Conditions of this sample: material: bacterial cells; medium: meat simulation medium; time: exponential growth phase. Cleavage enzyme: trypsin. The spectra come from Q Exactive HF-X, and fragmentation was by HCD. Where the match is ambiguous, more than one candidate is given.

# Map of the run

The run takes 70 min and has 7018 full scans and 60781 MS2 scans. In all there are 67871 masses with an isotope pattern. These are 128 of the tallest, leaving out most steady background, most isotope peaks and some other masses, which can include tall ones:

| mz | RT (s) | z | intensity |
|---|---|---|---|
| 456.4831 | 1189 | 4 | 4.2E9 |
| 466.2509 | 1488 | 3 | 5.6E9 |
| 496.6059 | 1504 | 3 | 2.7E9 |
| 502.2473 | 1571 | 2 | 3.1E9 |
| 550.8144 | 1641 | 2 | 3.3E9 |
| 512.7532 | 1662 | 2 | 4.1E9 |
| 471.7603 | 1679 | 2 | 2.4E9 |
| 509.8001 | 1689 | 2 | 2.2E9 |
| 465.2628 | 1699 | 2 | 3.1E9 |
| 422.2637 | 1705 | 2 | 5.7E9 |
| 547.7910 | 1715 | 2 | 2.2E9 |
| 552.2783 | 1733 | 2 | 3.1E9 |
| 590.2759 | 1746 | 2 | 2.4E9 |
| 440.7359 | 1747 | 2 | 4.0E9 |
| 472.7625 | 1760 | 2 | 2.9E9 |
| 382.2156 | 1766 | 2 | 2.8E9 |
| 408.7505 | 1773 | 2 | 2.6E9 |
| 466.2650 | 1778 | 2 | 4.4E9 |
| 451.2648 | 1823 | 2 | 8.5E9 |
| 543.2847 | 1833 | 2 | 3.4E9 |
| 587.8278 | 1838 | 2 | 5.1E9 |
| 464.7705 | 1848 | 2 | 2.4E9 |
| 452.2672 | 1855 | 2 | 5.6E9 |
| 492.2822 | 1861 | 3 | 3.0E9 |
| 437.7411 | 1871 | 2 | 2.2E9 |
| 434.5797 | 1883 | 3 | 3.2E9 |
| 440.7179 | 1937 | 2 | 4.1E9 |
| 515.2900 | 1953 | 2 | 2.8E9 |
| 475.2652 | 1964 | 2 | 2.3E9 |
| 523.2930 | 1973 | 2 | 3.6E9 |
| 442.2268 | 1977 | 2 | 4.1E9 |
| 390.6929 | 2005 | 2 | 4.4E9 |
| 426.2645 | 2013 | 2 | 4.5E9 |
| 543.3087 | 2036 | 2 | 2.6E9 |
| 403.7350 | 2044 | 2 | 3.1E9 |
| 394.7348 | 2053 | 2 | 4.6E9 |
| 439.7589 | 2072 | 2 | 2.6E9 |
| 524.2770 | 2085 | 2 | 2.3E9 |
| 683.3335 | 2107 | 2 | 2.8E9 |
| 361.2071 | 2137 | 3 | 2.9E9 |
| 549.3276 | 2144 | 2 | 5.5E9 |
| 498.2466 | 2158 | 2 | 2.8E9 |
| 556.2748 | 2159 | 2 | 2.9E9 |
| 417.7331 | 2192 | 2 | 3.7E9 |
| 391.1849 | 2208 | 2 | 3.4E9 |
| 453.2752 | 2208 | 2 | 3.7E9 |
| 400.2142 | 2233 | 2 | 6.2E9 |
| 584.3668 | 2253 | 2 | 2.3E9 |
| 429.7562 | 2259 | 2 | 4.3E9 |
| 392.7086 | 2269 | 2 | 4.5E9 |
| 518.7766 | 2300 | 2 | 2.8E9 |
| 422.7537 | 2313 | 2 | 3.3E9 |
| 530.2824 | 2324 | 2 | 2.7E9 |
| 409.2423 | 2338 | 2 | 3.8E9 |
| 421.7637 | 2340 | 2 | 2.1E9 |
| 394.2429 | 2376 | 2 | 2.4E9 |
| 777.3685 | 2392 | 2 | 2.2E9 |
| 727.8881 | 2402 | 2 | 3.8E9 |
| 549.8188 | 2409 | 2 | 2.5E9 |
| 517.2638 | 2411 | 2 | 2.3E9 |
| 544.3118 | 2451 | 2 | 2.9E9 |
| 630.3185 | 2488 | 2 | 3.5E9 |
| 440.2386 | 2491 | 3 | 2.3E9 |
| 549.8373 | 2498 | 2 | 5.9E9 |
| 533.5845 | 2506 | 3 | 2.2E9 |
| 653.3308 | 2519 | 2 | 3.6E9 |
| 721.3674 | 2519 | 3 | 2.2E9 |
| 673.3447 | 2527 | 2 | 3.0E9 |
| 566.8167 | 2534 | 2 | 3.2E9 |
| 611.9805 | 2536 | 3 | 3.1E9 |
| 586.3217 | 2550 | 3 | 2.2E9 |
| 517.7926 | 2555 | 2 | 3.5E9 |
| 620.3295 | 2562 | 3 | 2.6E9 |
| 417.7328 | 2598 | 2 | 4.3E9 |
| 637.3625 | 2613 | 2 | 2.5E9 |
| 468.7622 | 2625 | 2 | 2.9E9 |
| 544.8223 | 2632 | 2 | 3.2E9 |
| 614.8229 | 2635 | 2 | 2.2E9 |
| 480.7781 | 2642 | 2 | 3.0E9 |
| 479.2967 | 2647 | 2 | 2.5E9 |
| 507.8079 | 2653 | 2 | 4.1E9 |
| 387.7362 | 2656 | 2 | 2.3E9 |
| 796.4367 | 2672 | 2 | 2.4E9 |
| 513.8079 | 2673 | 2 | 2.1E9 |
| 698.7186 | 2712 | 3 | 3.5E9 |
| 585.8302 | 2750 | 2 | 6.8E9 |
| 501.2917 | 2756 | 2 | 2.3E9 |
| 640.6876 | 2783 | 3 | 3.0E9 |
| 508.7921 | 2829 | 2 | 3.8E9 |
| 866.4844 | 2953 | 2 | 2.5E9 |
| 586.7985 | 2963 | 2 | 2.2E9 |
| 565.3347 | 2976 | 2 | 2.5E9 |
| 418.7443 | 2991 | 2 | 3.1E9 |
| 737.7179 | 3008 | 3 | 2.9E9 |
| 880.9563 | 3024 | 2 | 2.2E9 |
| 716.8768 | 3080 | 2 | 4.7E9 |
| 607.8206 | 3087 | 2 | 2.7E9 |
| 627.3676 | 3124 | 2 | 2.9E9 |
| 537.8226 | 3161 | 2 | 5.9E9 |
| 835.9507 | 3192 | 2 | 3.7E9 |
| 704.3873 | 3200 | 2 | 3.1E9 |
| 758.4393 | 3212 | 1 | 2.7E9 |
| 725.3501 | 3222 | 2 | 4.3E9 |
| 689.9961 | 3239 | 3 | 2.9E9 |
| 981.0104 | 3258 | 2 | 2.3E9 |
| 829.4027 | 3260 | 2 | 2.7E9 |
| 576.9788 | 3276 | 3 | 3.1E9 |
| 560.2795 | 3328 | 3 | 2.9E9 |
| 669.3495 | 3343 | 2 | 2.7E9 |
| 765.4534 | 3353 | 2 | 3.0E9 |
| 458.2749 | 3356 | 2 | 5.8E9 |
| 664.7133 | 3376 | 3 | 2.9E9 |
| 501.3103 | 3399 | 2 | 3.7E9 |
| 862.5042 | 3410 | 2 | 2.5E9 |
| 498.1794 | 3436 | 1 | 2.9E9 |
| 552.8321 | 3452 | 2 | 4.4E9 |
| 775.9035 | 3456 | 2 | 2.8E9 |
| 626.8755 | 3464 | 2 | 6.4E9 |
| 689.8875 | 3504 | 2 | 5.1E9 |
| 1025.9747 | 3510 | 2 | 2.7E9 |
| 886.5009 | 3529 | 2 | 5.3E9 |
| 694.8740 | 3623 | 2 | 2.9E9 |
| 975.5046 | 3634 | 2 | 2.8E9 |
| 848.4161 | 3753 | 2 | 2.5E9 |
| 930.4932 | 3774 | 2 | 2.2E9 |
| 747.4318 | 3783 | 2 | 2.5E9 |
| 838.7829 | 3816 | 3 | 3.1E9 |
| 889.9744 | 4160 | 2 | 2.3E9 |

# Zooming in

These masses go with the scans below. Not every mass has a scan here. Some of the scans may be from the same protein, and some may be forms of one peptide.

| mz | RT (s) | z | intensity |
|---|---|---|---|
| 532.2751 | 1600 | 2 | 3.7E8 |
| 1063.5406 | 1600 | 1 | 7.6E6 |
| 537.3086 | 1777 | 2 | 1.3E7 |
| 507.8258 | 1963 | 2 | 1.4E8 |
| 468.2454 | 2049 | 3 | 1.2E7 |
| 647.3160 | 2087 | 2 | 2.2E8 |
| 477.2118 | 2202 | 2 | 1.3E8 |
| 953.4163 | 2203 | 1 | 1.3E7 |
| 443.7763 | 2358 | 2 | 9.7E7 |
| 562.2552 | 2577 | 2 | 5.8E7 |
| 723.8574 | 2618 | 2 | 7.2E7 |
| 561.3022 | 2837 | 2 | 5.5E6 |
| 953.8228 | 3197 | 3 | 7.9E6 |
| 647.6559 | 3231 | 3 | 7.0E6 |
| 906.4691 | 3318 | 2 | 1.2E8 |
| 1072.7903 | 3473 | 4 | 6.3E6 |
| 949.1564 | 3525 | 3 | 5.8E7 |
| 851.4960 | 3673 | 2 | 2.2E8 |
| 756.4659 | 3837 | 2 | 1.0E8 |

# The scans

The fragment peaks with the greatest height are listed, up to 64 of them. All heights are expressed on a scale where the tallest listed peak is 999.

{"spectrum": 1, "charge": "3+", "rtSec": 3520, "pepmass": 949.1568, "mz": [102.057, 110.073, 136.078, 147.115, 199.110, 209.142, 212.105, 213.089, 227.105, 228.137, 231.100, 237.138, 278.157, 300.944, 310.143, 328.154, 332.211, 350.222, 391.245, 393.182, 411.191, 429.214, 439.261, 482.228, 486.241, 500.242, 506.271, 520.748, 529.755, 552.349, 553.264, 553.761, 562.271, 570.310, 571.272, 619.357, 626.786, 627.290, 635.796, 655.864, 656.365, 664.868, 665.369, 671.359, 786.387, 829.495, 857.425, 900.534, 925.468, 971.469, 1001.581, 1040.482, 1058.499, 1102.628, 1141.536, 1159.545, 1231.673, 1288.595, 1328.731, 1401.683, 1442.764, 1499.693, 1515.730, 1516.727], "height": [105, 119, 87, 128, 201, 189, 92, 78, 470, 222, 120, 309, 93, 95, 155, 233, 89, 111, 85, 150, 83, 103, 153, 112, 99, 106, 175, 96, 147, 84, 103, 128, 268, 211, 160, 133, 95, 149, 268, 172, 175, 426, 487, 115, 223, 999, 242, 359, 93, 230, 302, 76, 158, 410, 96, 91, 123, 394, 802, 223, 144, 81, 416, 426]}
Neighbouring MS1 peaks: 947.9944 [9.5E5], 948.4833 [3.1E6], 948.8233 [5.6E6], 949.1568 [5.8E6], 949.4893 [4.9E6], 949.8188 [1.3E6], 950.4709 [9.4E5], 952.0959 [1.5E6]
Possible sequences:
#1 HVLGYTDANSTELNPETTAPIIDLMK with an M+2 precursor	confident
Fragment matches:
- y1 +K, 147.12
- y2 +M, 278.16
- y3 +L, 391.25
- y4 +D, 506.27
- y5 +I, 619.36
- y7 +PI, 829.50
- y8 +A, 900.53
- y9 +T, 1001.58
- y10 +T, 1102.63
- y11 +E, 1231.67
- y12 +P, 1328.73
- y12^2, 664.87
- y13 +N, 1442.76
- b2 +HV, 237.14
- b3 +L, 350.22
- b5 +GY, 570.31
- b6 +T, 671.36
- b7 +D, 786.39
- b8 +A, 857.43
- b8^2, 429.21
- b9 +N, 971.47
- b9^2, 486.24
- b10 +S, 1058.50
- b10^2, 529.76
- b11 +T, 1159.55
- b12 +E, 1288.60
- b13 +L, 1401.68
- b14 +N, 1515.73
- y12-H2O^2, 655.86
- b3-H2O, 332.21
- b10-H2O, 1040.48
- b10-H2O^2, 520.75
- b11-H2O, 1141.54
- b11-H2O^2, 571.27
- b12-H2O^2, 635.80
- a2, 209.14
- PE-CO internal, 199.11
- NP internal, 212.11
- TE-H2O internal, 213.09
- PE internal, 227.11
- LN internal, 228.14
- TE internal, 231.10
- PET-H2O internal, 310.14
- PET internal, 328.15
- PIID internal, 439.26
- PETTA internal, 500.24
- PIIDL internal, 552.35
- imm. E, 102.06
- imm. H, 110.07
- imm. Y, 136.08
- y12-H2O^2 M+1, 656.37
- y12^2 M+1, 665.37
- b14 M+1, 1516.73

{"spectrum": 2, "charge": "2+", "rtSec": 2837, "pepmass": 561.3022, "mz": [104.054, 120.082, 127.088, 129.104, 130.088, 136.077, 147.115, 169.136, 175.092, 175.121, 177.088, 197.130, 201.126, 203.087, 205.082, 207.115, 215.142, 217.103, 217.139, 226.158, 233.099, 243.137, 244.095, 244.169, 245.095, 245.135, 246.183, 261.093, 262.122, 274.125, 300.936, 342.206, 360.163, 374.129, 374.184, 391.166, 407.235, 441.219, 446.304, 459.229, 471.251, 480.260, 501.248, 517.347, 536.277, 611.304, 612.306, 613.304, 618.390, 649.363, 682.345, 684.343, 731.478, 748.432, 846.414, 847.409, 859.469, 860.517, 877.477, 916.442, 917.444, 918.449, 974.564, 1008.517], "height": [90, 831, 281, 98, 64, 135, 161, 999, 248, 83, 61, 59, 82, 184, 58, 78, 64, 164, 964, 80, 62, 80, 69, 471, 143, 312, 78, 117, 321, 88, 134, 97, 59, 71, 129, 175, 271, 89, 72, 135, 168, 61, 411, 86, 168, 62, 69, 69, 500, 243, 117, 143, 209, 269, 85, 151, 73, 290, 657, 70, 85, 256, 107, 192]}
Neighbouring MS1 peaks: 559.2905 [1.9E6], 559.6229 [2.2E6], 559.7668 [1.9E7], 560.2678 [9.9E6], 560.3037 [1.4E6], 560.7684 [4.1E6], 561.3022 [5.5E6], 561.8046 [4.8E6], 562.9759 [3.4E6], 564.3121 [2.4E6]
Possible sequences:
#1 LMEVIEYPK	fairly confident
Fragment matches:
- y1 +K, 147.12
- y2 +P, 244.17
- y3 +Y, 407.24
- y4 +E, 536.28
- y5 +I, 649.36
- y6 +V, 748.43
- y7 +E, 877.48
- y8 +M, 1008.52
- b2 +LM, 245.14
- y1-H2O, 129.10
- y1-NH3, 130.09
- y2-H2O, 226.16
- y7-H2O, 859.47
- a2, 217.14
- EVI internal, 342.21
- MEV internal, 360.16
- EVIE internal, 471.25
- imm. M, 104.05
- imm. Y, 136.08
Another precursor seems to contribute: FNEITASLVK (2+), giving y2 246.18, b2 262.12, b3 391.17, y4 446.30, y6 618.39, y7 731.48, y8 860.52, y9 974.56

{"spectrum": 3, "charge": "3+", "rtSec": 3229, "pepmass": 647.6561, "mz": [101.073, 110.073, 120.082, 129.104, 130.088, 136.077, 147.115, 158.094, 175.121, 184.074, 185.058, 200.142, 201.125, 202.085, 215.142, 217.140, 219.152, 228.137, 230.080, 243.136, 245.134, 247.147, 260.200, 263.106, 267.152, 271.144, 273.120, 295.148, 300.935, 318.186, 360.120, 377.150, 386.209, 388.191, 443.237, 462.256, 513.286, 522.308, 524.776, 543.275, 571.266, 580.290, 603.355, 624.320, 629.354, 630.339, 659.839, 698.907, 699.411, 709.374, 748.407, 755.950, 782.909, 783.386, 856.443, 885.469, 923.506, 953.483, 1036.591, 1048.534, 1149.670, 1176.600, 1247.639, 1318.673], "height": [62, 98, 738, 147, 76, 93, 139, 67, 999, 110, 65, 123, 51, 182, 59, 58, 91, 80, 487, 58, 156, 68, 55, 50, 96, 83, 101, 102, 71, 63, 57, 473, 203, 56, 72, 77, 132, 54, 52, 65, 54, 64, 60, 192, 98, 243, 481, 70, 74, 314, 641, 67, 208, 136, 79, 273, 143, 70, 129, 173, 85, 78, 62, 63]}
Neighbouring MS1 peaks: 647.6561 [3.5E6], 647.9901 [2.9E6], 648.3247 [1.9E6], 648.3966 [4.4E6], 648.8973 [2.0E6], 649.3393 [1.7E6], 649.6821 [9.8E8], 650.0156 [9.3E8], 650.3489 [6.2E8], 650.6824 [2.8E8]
Possible sequences:
#1 NDFFVAAQYHPEFLSR	confident
Fragment matches:
- y1 +R, 175.12
- y4 +FLS, 522.31
- y6 +PE, 748.41
- y7 +H, 885.47
- y7^2, 443.24
- y8 +Y, 1048.53
- y8^2, 524.78
- y9 +Q, 1176.60
- y10 +A, 1247.64
- y10^2, 624.32
- y11 +A, 1318.67
- y11^2, 659.84
- y12^2 +V, 709.37
- y13^2 +F, 782.91
- y14^2 +F, 856.44
- b2 +ND, 230.08
- b3 +F, 377.15
- y1-NH3, 158.09
- y9-NH3^2, 580.29
- b3-NH3, 360.12
- a2, 202.09
- LS internal, 201.13
- FV-CO internal, 219.15
- FV internal, 247.15
- DF internal, 263.11
- FF-CO internal, 267.15
- AAQ internal, 271.14
- FF internal, 295.15
- FVA internal, 318.19
- imm. Q, 101.07
- imm. H, 110.07
- imm. F, 120.08
- imm. Y, 136.08

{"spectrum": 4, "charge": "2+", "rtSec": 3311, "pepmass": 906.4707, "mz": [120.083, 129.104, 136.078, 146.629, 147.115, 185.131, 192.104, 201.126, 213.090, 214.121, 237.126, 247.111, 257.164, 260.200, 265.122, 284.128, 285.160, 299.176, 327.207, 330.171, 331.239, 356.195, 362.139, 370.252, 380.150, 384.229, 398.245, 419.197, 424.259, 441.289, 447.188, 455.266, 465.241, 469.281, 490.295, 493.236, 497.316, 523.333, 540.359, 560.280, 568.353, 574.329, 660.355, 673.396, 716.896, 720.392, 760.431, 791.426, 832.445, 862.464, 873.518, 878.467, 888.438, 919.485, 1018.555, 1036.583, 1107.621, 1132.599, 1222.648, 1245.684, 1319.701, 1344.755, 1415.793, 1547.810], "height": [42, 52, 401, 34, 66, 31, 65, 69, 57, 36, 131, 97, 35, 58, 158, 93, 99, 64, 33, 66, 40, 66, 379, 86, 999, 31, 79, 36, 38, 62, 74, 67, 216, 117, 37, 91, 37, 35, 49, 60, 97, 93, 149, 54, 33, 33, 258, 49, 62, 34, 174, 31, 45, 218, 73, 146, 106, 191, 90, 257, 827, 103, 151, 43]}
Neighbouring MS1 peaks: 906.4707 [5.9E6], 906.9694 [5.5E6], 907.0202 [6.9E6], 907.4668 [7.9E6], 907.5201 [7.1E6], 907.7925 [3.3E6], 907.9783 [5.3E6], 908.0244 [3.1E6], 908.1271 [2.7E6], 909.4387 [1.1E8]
Possible sequences:
#1 YTDLPDAYISVNEALK	confident
Fragment matches:
- y1 +K, 147.12
- y2 +L, 260.20
- y3 +A, 331.24
- y5 +NE, 574.33
- y6 +V, 673.40
- y7 +S, 760.43
- y8 +I, 873.52
- y9 +Y, 1036.58
- y10 +A, 1107.62
- y11 +D, 1222.65
- y12 +P, 1319.70
- y12^2, 660.36
- y13^2 +L, 716.90
- y14 +D, 1547.81
- b2 +YT, 265.12
- b3 +D, 380.15
- b4 +L, 493.24
- y1-H2O, 129.10
- b2-H2O, 247.11
- b3-H2O, 362.14
- a2, 237.13
- a4, 465.24
- IS internal, 201.13
- PD internal, 213.09
- VN internal, 214.12
- PDA internal, 284.13
- TDL internal, 330.17
- PDAYI internal, 560.28
- imm. Y, 136.08
Another precursor seems to contribute: LAGGVAVINVGAATETELK (2+), giving b2 185.13, b4 299.18, b5 398.25, b6 469.28, y4 490.30, b7 568.35, y6 720.39, y7 791.43, y8 862.46, y9 919.49, y10 1018.56, y11 1132.60, y12 1245.68, y13 1344.76, y14 1415.79

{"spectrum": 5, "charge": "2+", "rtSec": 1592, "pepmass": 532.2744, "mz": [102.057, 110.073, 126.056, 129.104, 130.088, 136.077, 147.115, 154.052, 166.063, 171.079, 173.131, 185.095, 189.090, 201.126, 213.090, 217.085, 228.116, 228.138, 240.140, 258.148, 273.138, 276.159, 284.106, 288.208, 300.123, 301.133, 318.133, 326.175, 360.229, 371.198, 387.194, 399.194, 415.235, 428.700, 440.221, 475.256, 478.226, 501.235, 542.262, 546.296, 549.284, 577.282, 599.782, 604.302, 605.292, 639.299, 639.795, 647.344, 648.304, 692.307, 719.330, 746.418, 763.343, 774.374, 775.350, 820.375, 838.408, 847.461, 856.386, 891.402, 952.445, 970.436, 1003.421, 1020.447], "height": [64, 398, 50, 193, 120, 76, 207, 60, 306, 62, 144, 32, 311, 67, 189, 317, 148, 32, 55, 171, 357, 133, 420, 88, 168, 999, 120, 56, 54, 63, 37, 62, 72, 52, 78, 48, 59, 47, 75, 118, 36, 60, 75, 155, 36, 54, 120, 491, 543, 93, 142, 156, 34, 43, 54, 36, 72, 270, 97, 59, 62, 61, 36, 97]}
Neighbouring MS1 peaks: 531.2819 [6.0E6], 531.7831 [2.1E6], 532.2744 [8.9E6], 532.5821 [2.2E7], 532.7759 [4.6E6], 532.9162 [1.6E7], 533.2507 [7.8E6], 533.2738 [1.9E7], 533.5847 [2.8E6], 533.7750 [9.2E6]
Possible sequences:
#1 SETVTADNVK	confident
Fragment matches:
- y1 +K, 147.12
- y3 +NV, 360.23
- y4 +D, 475.26
- y5 +A, 546.30
- y6 +T, 647.34
- y7 +V, 746.42
- y8 +T, 847.46
- b2 +SE, 217.09
- b3 +T, 318.13
- y1-H2O, 129.10
- y1-NH3, 130.09
- b3-H2O, 300.12
- b4-H2O, 399.19
- a2, 189.09
- VTAD internal, 387.19
- imm. E, 102.06

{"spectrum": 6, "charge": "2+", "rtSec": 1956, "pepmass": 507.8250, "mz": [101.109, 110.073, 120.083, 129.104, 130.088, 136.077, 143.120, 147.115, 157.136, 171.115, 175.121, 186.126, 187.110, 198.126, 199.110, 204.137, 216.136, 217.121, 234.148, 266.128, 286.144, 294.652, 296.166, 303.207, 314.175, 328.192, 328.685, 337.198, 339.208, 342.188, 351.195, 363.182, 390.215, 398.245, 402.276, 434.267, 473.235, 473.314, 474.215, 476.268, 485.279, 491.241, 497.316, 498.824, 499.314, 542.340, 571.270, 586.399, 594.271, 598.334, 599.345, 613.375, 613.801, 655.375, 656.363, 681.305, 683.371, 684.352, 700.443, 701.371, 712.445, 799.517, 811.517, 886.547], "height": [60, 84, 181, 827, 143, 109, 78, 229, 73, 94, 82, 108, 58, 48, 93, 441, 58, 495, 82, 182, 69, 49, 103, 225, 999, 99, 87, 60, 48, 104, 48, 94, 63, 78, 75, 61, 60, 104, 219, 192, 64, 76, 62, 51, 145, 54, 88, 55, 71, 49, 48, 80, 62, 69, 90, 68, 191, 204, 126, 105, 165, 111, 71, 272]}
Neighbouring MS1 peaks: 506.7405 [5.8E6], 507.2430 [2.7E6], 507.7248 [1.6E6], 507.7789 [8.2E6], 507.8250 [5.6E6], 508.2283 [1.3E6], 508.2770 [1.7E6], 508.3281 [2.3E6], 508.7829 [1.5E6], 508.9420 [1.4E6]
Possible sequences:
#1 KSVNIAVVGK	confident
Fragment matches:
- y1 +K, 147.12
- y2 +G, 204.14
- y3 +V, 303.21
- y4 +V, 402.28
- y5 +A, 473.31
- y6 +I, 586.40
- y7 +N, 700.44
- y8 +V, 799.52
- y9 +S, 886.55
- b2 +KS, 216.14
- b5 +VNI, 542.34
- b6 +A, 613.38
- b7 +V, 712.45
- b8 +V, 811.52
- y1-H2O, 129.10
- y1-NH3, 130.09
- y2-H2O, 186.13
- y2-NH3, 187.11
- b2-H2O, 198.13
- b2-NH3, 199.11
- a1, 101.11
- p-H2O^2, 498.82
- p-NH3^2, 499.31
- VNIA internal, 398.25

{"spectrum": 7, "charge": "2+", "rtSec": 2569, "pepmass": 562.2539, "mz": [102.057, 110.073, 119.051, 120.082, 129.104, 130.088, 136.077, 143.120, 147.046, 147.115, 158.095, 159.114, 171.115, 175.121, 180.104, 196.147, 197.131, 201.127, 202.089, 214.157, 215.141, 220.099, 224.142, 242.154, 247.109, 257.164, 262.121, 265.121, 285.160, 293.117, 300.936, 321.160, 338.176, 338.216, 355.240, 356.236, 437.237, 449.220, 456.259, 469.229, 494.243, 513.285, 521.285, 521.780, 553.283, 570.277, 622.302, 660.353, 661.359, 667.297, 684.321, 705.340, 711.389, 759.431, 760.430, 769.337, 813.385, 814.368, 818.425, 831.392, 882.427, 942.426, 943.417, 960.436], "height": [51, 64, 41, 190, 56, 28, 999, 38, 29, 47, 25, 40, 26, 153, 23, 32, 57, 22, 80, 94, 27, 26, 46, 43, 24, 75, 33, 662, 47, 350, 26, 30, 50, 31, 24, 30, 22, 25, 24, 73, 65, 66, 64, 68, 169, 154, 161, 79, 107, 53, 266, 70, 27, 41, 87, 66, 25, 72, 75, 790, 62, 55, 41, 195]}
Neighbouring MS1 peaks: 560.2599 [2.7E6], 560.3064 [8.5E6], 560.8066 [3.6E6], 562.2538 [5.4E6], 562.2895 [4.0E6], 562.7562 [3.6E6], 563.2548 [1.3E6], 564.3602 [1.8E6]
Possible sequences:
#1 YEFNTMYR	confident
Fragment matches:
- y1 +R, 175.12
- y3 +MY, 469.23
- y4 +T, 570.28
- y5 +N, 684.32
- y6 +F, 831.39
- y7 +E, 960.44
- b2 +YE, 293.12
- y1-NH3, 158.10
- y2-NH3, 321.16
- y5-NH3, 667.30
- y6-H2O, 813.39
- y6-NH3, 814.37
- y7-H2O, 942.43
- y7-NH3, 943.42
- a2, 265.12
- FN internal, 262.12
- imm. E, 102.06
- imm. F, 120.08
- imm. Y, 136.08

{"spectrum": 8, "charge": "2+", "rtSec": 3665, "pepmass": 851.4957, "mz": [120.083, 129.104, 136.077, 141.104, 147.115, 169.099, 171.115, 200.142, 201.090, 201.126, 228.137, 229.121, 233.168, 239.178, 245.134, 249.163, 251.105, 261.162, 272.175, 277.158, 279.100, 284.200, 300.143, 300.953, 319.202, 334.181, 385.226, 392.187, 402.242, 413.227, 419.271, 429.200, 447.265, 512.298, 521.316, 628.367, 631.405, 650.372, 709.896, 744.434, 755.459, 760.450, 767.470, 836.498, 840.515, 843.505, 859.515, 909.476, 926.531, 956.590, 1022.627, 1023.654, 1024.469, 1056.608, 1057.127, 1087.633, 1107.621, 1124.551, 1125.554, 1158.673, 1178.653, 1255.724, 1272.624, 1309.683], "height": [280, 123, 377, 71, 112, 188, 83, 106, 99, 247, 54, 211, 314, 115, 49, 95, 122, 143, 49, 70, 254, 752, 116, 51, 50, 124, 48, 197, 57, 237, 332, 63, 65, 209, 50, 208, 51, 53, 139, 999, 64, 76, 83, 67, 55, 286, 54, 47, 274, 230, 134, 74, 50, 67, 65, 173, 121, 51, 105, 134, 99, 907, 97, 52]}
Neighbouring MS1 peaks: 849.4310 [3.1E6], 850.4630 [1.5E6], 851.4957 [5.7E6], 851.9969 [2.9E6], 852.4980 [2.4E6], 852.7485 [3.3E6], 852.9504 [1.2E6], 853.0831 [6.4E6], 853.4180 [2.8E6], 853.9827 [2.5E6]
Possible sequences:
#1 LGLYPAMLVPNTLTAK	confident
Fragment matches:
- y1 +K, 147.12
- y3 +TA, 319.20
- y7, 744.43
- y8 +V, 843.51
- y9 +L, 956.59
- y10 +M, 1087.63
- y11 +A, 1158.67
- y12 +P, 1255.72
- y12^2, 628.37
- y13^2 +Y, 709.90
- b2 +LG, 171.12
- b3 +L, 284.20
- b4 +Y, 447.27
- y1-H2O, 129.10
- y2-H2O, 200.14
- y2-NH3, 201.13
- a4, 419.27
- PA-CO internal, 141.10
- PA internal, 169.10
- ML internal, 245.13
- LY-CO internal, 249.16
- LY internal, 277.16
- PAM internal, 300.14
- GLY internal, 334.18
- PAML internal, 413.23
- PAMLV internal, 512.30
- imm. Y, 136.08
Another precursor seems to contribute: DYLMAGDVGYLTAAIK (2+), giving b2 279.10, b3 392.19, y8 836.50, y11 1107.62, y12 1178.65

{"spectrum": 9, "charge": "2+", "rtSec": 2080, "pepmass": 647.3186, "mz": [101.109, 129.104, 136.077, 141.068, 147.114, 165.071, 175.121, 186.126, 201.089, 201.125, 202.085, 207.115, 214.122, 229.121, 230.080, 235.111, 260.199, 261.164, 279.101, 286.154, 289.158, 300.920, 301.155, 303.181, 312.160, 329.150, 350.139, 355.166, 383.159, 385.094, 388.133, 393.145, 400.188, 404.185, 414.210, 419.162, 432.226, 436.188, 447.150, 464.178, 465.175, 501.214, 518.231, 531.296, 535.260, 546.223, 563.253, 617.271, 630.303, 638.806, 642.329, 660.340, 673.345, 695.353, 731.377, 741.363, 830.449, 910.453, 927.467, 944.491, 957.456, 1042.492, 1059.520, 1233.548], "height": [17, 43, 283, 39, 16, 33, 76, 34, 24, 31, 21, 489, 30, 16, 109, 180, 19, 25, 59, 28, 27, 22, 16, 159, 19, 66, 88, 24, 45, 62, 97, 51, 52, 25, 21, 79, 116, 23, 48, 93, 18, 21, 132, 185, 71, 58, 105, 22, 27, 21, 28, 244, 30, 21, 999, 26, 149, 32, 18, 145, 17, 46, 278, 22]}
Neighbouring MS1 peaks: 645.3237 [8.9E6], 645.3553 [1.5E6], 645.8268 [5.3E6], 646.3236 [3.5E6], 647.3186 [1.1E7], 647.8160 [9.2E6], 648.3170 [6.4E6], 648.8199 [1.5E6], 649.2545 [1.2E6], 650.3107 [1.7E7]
Possible sequences:
#1 AYDNVAEVEQR	confident
Fragment matches:
- y1 +R, 175.12
- y2 +Q, 303.18
- y3 +E, 432.23
- y4 +V, 531.30
- y5 +E, 660.34
- y6 +A, 731.38
- y7 +V, 830.45
- y8 +N, 944.49
- y9 +D, 1059.52
- b2 +AY, 235.11
- b3 +D, 350.14
- b4 +N, 464.18
- b5 +V, 563.25
- y2-NH3, 286.15
- y3-H2O, 414.21
- y5-H2O, 642.33
- y8-NH3, 927.47
- y9-NH3, 1042.49
- b5-NH3, 546.22
- a2, 207.12
- a4, 436.19
- a5, 535.26
- p-NH3^2, 638.81
- NV-CO internal, 186.13
- AE internal, 201.09
- EV-CO internal, 201.13
- DN-CO internal, 202.09
- NV internal, 214.12
- EV internal, 229.12
- DN internal, 230.08
- YD internal, 279.10
- DNV internal, 329.15
- YDN internal, 393.15
- DNVA internal, 400.19
- imm. Y, 136.08

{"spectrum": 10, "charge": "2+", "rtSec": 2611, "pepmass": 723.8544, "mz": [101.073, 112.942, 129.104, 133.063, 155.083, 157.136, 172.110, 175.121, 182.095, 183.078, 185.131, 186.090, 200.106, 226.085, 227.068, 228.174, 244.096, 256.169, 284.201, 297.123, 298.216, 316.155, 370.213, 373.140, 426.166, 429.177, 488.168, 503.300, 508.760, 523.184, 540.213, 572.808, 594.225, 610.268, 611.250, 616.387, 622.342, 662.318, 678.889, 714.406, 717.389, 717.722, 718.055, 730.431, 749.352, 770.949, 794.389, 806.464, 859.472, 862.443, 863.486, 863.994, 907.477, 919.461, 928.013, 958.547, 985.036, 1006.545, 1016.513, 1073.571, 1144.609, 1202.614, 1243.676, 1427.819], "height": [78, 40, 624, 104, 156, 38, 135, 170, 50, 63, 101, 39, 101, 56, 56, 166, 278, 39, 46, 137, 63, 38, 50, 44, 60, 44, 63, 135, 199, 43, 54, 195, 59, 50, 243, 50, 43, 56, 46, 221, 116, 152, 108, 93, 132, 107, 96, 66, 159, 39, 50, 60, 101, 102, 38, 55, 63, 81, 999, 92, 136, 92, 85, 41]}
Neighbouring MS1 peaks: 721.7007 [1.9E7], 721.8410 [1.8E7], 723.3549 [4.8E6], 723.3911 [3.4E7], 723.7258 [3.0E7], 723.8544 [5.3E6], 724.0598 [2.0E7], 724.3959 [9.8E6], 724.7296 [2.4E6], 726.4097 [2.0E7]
Possible sequences:
#1 DQEDVENLGGTLR with an M+1 precursor	confident
Fragment matches:
- y1 +R, 175.12
- y5, 503.30
- y6 +L, 616.39
- y7 +N, 730.43
- y8 +E, 859.47
- y9 +V, 958.55
- y10 +D, 1073.57
- y11 +E, 1202.61
- b2 +DQ, 244.10
- b3 +E, 373.14
- b4 +D, 488.17
- b2-H2O, 226.09
- b2-NH3, 227.07
- imm. Q, 101.07

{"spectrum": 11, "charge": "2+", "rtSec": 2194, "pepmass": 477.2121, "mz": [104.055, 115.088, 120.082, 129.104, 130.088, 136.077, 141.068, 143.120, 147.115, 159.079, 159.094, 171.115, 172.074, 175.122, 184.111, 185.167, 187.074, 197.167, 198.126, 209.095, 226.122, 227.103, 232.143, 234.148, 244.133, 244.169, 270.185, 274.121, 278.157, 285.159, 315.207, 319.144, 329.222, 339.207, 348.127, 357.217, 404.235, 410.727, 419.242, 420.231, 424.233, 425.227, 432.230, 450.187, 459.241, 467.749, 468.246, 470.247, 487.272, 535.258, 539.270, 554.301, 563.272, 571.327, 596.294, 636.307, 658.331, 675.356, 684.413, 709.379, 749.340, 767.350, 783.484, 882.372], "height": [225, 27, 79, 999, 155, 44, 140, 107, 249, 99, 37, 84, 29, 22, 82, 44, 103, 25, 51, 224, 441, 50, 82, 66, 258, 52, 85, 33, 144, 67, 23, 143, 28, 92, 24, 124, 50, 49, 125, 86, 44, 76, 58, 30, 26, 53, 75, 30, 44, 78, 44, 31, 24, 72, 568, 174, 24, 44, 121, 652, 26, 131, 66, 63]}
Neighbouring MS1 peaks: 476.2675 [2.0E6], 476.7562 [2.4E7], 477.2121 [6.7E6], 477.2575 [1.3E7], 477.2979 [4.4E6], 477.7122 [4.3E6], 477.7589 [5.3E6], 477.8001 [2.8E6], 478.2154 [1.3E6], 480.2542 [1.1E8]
Possible sequences:
#1 ADMTDWSK	confident
Fragment matches:
- y1 +K, 147.12
- y2 +S, 234.15
- y3 +W, 420.23
- y4 +D, 535.26
- y5 +T, 636.31
- y6 +M, 767.35
- y7 +D, 882.37
- b2 +AD, 187.07
- y1-H2O, 129.10
- y1-NH3, 130.09
- y6-H2O, 749.34
- a2, 159.08
- DMT internal, 348.13
- imm. M, 104.06
- imm. W, 159.09

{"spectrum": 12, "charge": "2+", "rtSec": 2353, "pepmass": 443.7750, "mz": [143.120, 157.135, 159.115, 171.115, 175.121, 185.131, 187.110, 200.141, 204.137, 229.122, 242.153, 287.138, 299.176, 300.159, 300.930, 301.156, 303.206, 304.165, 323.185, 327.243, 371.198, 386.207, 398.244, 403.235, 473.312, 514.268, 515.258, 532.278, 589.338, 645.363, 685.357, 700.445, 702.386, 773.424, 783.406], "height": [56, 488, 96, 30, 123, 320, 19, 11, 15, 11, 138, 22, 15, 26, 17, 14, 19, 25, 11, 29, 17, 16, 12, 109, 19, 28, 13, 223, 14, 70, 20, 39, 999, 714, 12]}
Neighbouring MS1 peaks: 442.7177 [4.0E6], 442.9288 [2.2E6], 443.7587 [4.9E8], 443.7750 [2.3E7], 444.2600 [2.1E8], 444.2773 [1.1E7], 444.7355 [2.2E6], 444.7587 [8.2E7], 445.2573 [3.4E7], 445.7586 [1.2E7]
Compared with scan 6, the neutral mass is about 128.10 Da lighter. The peaks in common include scan 6's y2, y3, y5 and y7.
Possible sequences:
#1 SVNIAVVGK	leaning
#2 LKIDIER	doubtful
Another sequence also explains some of the peaks.
Fragment matches under the best match:
- y2 +GK, 204.14
- y3 +V, 303.21
- y5 +AV, 473.31
- y7 +NI, 700.45
- b2 +SV, 187.11
- b3 +N, 301.16
- a2, 159.12

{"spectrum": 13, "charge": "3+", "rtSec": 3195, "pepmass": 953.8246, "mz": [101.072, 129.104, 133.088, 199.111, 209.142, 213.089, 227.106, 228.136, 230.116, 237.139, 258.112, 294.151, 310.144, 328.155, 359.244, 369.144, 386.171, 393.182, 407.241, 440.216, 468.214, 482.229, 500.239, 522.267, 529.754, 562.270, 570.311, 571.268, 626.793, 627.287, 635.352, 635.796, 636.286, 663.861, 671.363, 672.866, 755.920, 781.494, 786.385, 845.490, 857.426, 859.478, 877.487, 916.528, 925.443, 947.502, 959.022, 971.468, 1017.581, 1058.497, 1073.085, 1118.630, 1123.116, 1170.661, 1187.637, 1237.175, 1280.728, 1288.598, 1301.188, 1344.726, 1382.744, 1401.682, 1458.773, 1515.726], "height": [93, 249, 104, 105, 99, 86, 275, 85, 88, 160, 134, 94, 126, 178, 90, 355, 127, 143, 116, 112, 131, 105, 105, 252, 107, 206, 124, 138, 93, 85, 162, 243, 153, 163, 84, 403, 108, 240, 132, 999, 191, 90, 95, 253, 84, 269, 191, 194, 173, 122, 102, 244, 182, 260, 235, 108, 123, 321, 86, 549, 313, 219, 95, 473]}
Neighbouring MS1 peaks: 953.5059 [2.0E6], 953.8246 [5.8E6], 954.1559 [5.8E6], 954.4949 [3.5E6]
Possible sequences:
#1 HVLGYTDANSTELNPETTAPIIDLM[Oxidation]K	confident
Fragment matches:
- y2 +M[Oxidation]K, 294.15
- y4 +DL, 522.27
- y5 +I, 635.35
- y7 +PI, 845.49
- y8 +A, 916.53
- y9 +T, 1017.58
- y10 +T, 1118.63
- y12 +PE, 1344.73
- y12^2, 672.87
- y13 +N, 1458.77
- b2 +HV, 237.14
- b4 +LG, 407.24
- b5 +Y, 570.31
- b6 +T, 671.36
- b7 +D, 786.39
- b8 +A, 857.43
- b9 +N, 971.47
- b10 +S, 1058.50
- b10^2, 529.75
- b12 +TE, 1288.60
- b13 +L, 1401.68
- b14 +N, 1515.73
- y1-H2O, 129.10
- y7-CH4SO, 781.49
- y12-CH4SO, 1280.73
- y12-H2O^2, 663.86
- b11-H2O^2, 571.27
- b12-H2O^2, 635.80
- b12-NH3^2, 636.29
- a2, 209.14
- PE-CO internal, 199.11
- PE internal, 227.11
- LN internal, 228.14
- PET-H2O internal, 310.14
- PET internal, 328.16
- PETTA internal, 500.24

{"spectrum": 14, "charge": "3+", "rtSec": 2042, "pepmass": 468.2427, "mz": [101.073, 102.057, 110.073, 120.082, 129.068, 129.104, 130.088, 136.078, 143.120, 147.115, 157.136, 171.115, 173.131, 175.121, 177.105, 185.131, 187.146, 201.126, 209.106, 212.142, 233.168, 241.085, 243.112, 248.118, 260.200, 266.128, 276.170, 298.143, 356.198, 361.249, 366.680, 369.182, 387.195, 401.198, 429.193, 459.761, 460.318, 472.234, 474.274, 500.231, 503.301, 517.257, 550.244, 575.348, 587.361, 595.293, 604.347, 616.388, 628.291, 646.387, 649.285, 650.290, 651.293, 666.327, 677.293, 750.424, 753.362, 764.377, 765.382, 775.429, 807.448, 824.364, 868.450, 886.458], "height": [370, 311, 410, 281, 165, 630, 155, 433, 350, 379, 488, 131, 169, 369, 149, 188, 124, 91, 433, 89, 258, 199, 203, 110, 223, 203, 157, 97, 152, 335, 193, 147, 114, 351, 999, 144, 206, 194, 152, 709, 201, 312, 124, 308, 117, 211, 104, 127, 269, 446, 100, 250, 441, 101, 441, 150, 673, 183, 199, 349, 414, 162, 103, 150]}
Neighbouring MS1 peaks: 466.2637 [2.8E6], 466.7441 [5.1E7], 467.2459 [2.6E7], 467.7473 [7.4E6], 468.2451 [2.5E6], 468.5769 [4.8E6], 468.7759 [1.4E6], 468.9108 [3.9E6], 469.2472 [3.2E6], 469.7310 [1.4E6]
Possible sequences:
#1 HAGYAQEADVTIK	confident
Fragment matches:
- y1 +K, 147.12
- y2 +I, 260.20
- y3 +T, 361.25
- y4 +V, 460.32
- y5 +D, 575.35
- y6 +A, 646.39
- y7 +E, 775.43
- b2 +HA, 209.11
- b3 +G, 266.13
- b4 +Y, 429.19
- b5 +A, 500.23
- b6 +Q, 628.29
- y1-H2O, 129.10
- y1-NH3, 130.09
- y8-NH3, 886.46
- b3-H2O, 248.12
- a4, 401.20
- a5, 472.23
- ADVT internal, 387.20
- imm. Q, 101.07
- imm. E, 102.06
- imm. H, 110.07
- imm. Y, 136.08
Another precursor seems to contribute: KGYLAIDR (2+), giving y1 175.12, y4 474.27, y5 587.36, y6 750.42, y7 807.45

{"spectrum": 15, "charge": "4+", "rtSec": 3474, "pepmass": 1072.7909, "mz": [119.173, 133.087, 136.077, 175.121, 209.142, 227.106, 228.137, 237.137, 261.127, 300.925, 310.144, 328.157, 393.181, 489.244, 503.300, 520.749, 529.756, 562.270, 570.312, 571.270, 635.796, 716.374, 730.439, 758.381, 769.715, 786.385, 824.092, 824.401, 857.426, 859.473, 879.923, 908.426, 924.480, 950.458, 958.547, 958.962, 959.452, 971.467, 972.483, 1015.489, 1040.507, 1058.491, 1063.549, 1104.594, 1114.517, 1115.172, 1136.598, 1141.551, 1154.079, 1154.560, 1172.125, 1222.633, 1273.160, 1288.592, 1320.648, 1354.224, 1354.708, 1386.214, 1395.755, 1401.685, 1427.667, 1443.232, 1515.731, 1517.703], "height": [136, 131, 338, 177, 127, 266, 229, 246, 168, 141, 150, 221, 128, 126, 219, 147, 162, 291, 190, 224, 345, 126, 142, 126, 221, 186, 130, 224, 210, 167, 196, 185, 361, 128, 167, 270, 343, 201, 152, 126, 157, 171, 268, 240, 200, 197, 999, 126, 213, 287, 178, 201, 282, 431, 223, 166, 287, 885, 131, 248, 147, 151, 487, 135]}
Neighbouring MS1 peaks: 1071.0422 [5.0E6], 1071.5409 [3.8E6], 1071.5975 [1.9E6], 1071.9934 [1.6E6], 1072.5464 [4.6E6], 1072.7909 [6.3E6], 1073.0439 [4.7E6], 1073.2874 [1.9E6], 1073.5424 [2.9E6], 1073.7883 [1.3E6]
Possible sequences:
#1 HVLGYTDANSTELNPETTAPIIDLM[Oxidation]KDQEDVENLGGTLR with an M+2 precursor	fairly confident
Fragment matches:
- y1 +R, 175.12
- y5, 503.30
- y7 +NL, 730.44
- y8 +E, 859.47
- y9 +V, 958.55
- y20^2, 1136.60
- y21^2 +A, 1172.13
- y22^2 +T, 1222.63
- y23^2 +T, 1273.16
- y25^2 +PE, 1386.21
- y25^3, 924.48
- y26^2 +N, 1443.23
- b2 +HV, 237.14
- b5 +LGY, 570.31
- b7 +TD, 786.39
- b8 +A, 857.43
- b9 +N, 971.47
- b10 +S, 1058.49
- b10^2, 529.76
- b12 +TE, 1288.59
- b13 +L, 1401.69
- b14 +N, 1515.73
- b14^2, 758.38
- y20-CH4SO^2, 1104.59
- b10-H2O, 1040.51
- b10-H2O^2, 520.75
- b11-H2O, 1141.55
- b11-H2O^2, 571.27
- b12-H2O^2, 635.80
- a2, 209.14
- PE internal, 227.11
- LN internal, 228.14
- PET-H2O internal, 310.14
- PET internal, 328.16
- IDLM[Oxidation] internal, 489.24
- imm. Y, 136.08

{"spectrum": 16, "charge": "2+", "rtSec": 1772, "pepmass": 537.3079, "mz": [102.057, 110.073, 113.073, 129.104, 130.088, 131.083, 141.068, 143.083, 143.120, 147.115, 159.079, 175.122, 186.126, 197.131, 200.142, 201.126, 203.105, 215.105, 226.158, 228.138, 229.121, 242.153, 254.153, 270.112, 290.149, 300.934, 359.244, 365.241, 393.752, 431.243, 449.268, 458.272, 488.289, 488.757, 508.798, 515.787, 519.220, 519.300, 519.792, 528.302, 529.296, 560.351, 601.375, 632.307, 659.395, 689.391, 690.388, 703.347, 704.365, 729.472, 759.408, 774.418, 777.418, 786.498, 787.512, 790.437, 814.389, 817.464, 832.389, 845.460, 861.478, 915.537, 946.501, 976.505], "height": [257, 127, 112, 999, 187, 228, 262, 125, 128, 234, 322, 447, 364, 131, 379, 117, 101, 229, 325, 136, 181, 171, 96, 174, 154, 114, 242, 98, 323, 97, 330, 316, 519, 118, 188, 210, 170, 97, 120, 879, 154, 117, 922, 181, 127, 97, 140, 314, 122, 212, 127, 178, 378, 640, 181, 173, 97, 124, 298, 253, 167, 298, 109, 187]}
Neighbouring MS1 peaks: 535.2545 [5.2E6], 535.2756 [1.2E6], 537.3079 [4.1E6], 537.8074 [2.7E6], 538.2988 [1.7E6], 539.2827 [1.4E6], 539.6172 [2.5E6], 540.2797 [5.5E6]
Possible sequences:
#1 GTEGKIEAIR	confident
Fragment matches:
- y1 +R, 175.12
- y3 +AI, 359.24
- y4 +E, 488.29
- y5 +I, 601.38
- y6 +K, 729.47
- y6^2, 365.24
- y7 +G, 786.50
- y7^2, 393.75
- y8 +E, 915.54
- y8^2, 458.27
- y9^2 +T, 508.80
- b2 +GT, 159.08
- y8-H2O^2, 449.27
- b2-H2O, 141.07
- b3-H2O, 270.11
- a2, 131.08
- p-H2O^2, 528.30
- GK internal, 186.13
- imm. E, 102.06

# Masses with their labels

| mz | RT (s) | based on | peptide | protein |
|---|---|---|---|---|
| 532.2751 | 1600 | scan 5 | SETVTADNVK | pyrG |
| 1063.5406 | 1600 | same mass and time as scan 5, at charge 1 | SETVTADNVK | pyrG |
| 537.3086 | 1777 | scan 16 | GTEGKIEAIR | pyrG |
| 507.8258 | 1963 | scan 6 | KSVNIAVVGK | pyrG |
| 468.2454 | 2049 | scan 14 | HAGYAQEADVTIK | pyrG |
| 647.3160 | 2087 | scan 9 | AYDNVAEVEQR | pyrG |
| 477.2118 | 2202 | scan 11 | ADMTDWSK | pyrG |
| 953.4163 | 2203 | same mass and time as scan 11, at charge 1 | ADMTDWSK | pyrG |
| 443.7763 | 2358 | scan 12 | SVNIAVVGK (uncertain) | pyrG, if the peptide is right |
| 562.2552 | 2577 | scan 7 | YEFNTMYR | pyrG |
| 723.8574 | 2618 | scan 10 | DQEDVENLGGTLR with an M+1 precursor | pyrG |
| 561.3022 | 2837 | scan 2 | LMEVIEYPK | pyrG |
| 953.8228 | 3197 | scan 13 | HVLGYTDANSTELNPETTAPIIDLM[Oxidation]K | pyrG |
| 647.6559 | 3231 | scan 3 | NDFFVAAQYHPEFLSR | pyrG |
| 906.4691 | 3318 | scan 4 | YTDLPDAYISVNEALK | pyrG |
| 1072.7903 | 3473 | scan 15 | HVLGYTDANSTELNPETTAPIIDLM[Oxidation]KDQEDVENLGGTLR with an M+2 precursor | pyrG |
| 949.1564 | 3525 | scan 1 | HVLGYTDANSTELNPETTAPIIDLMK with an M+2 precursor | pyrG |
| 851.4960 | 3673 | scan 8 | LGLYPAMLVPNTLTAK | pyrG |
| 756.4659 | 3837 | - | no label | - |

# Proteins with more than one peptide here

- Scans 1, 2, 3, 4, 5, 6, 7, 8, 9, 10, 11, 13, 14, 15 and 16: 14 peptides of CTP synthase (pyrG, A0AB35G1U6). These scans cover residues 276-283, 293-331, 335-344, 363-372, 398-463, 468-475 and 494-518 of its 538 residues. Scan 12 may belong here too.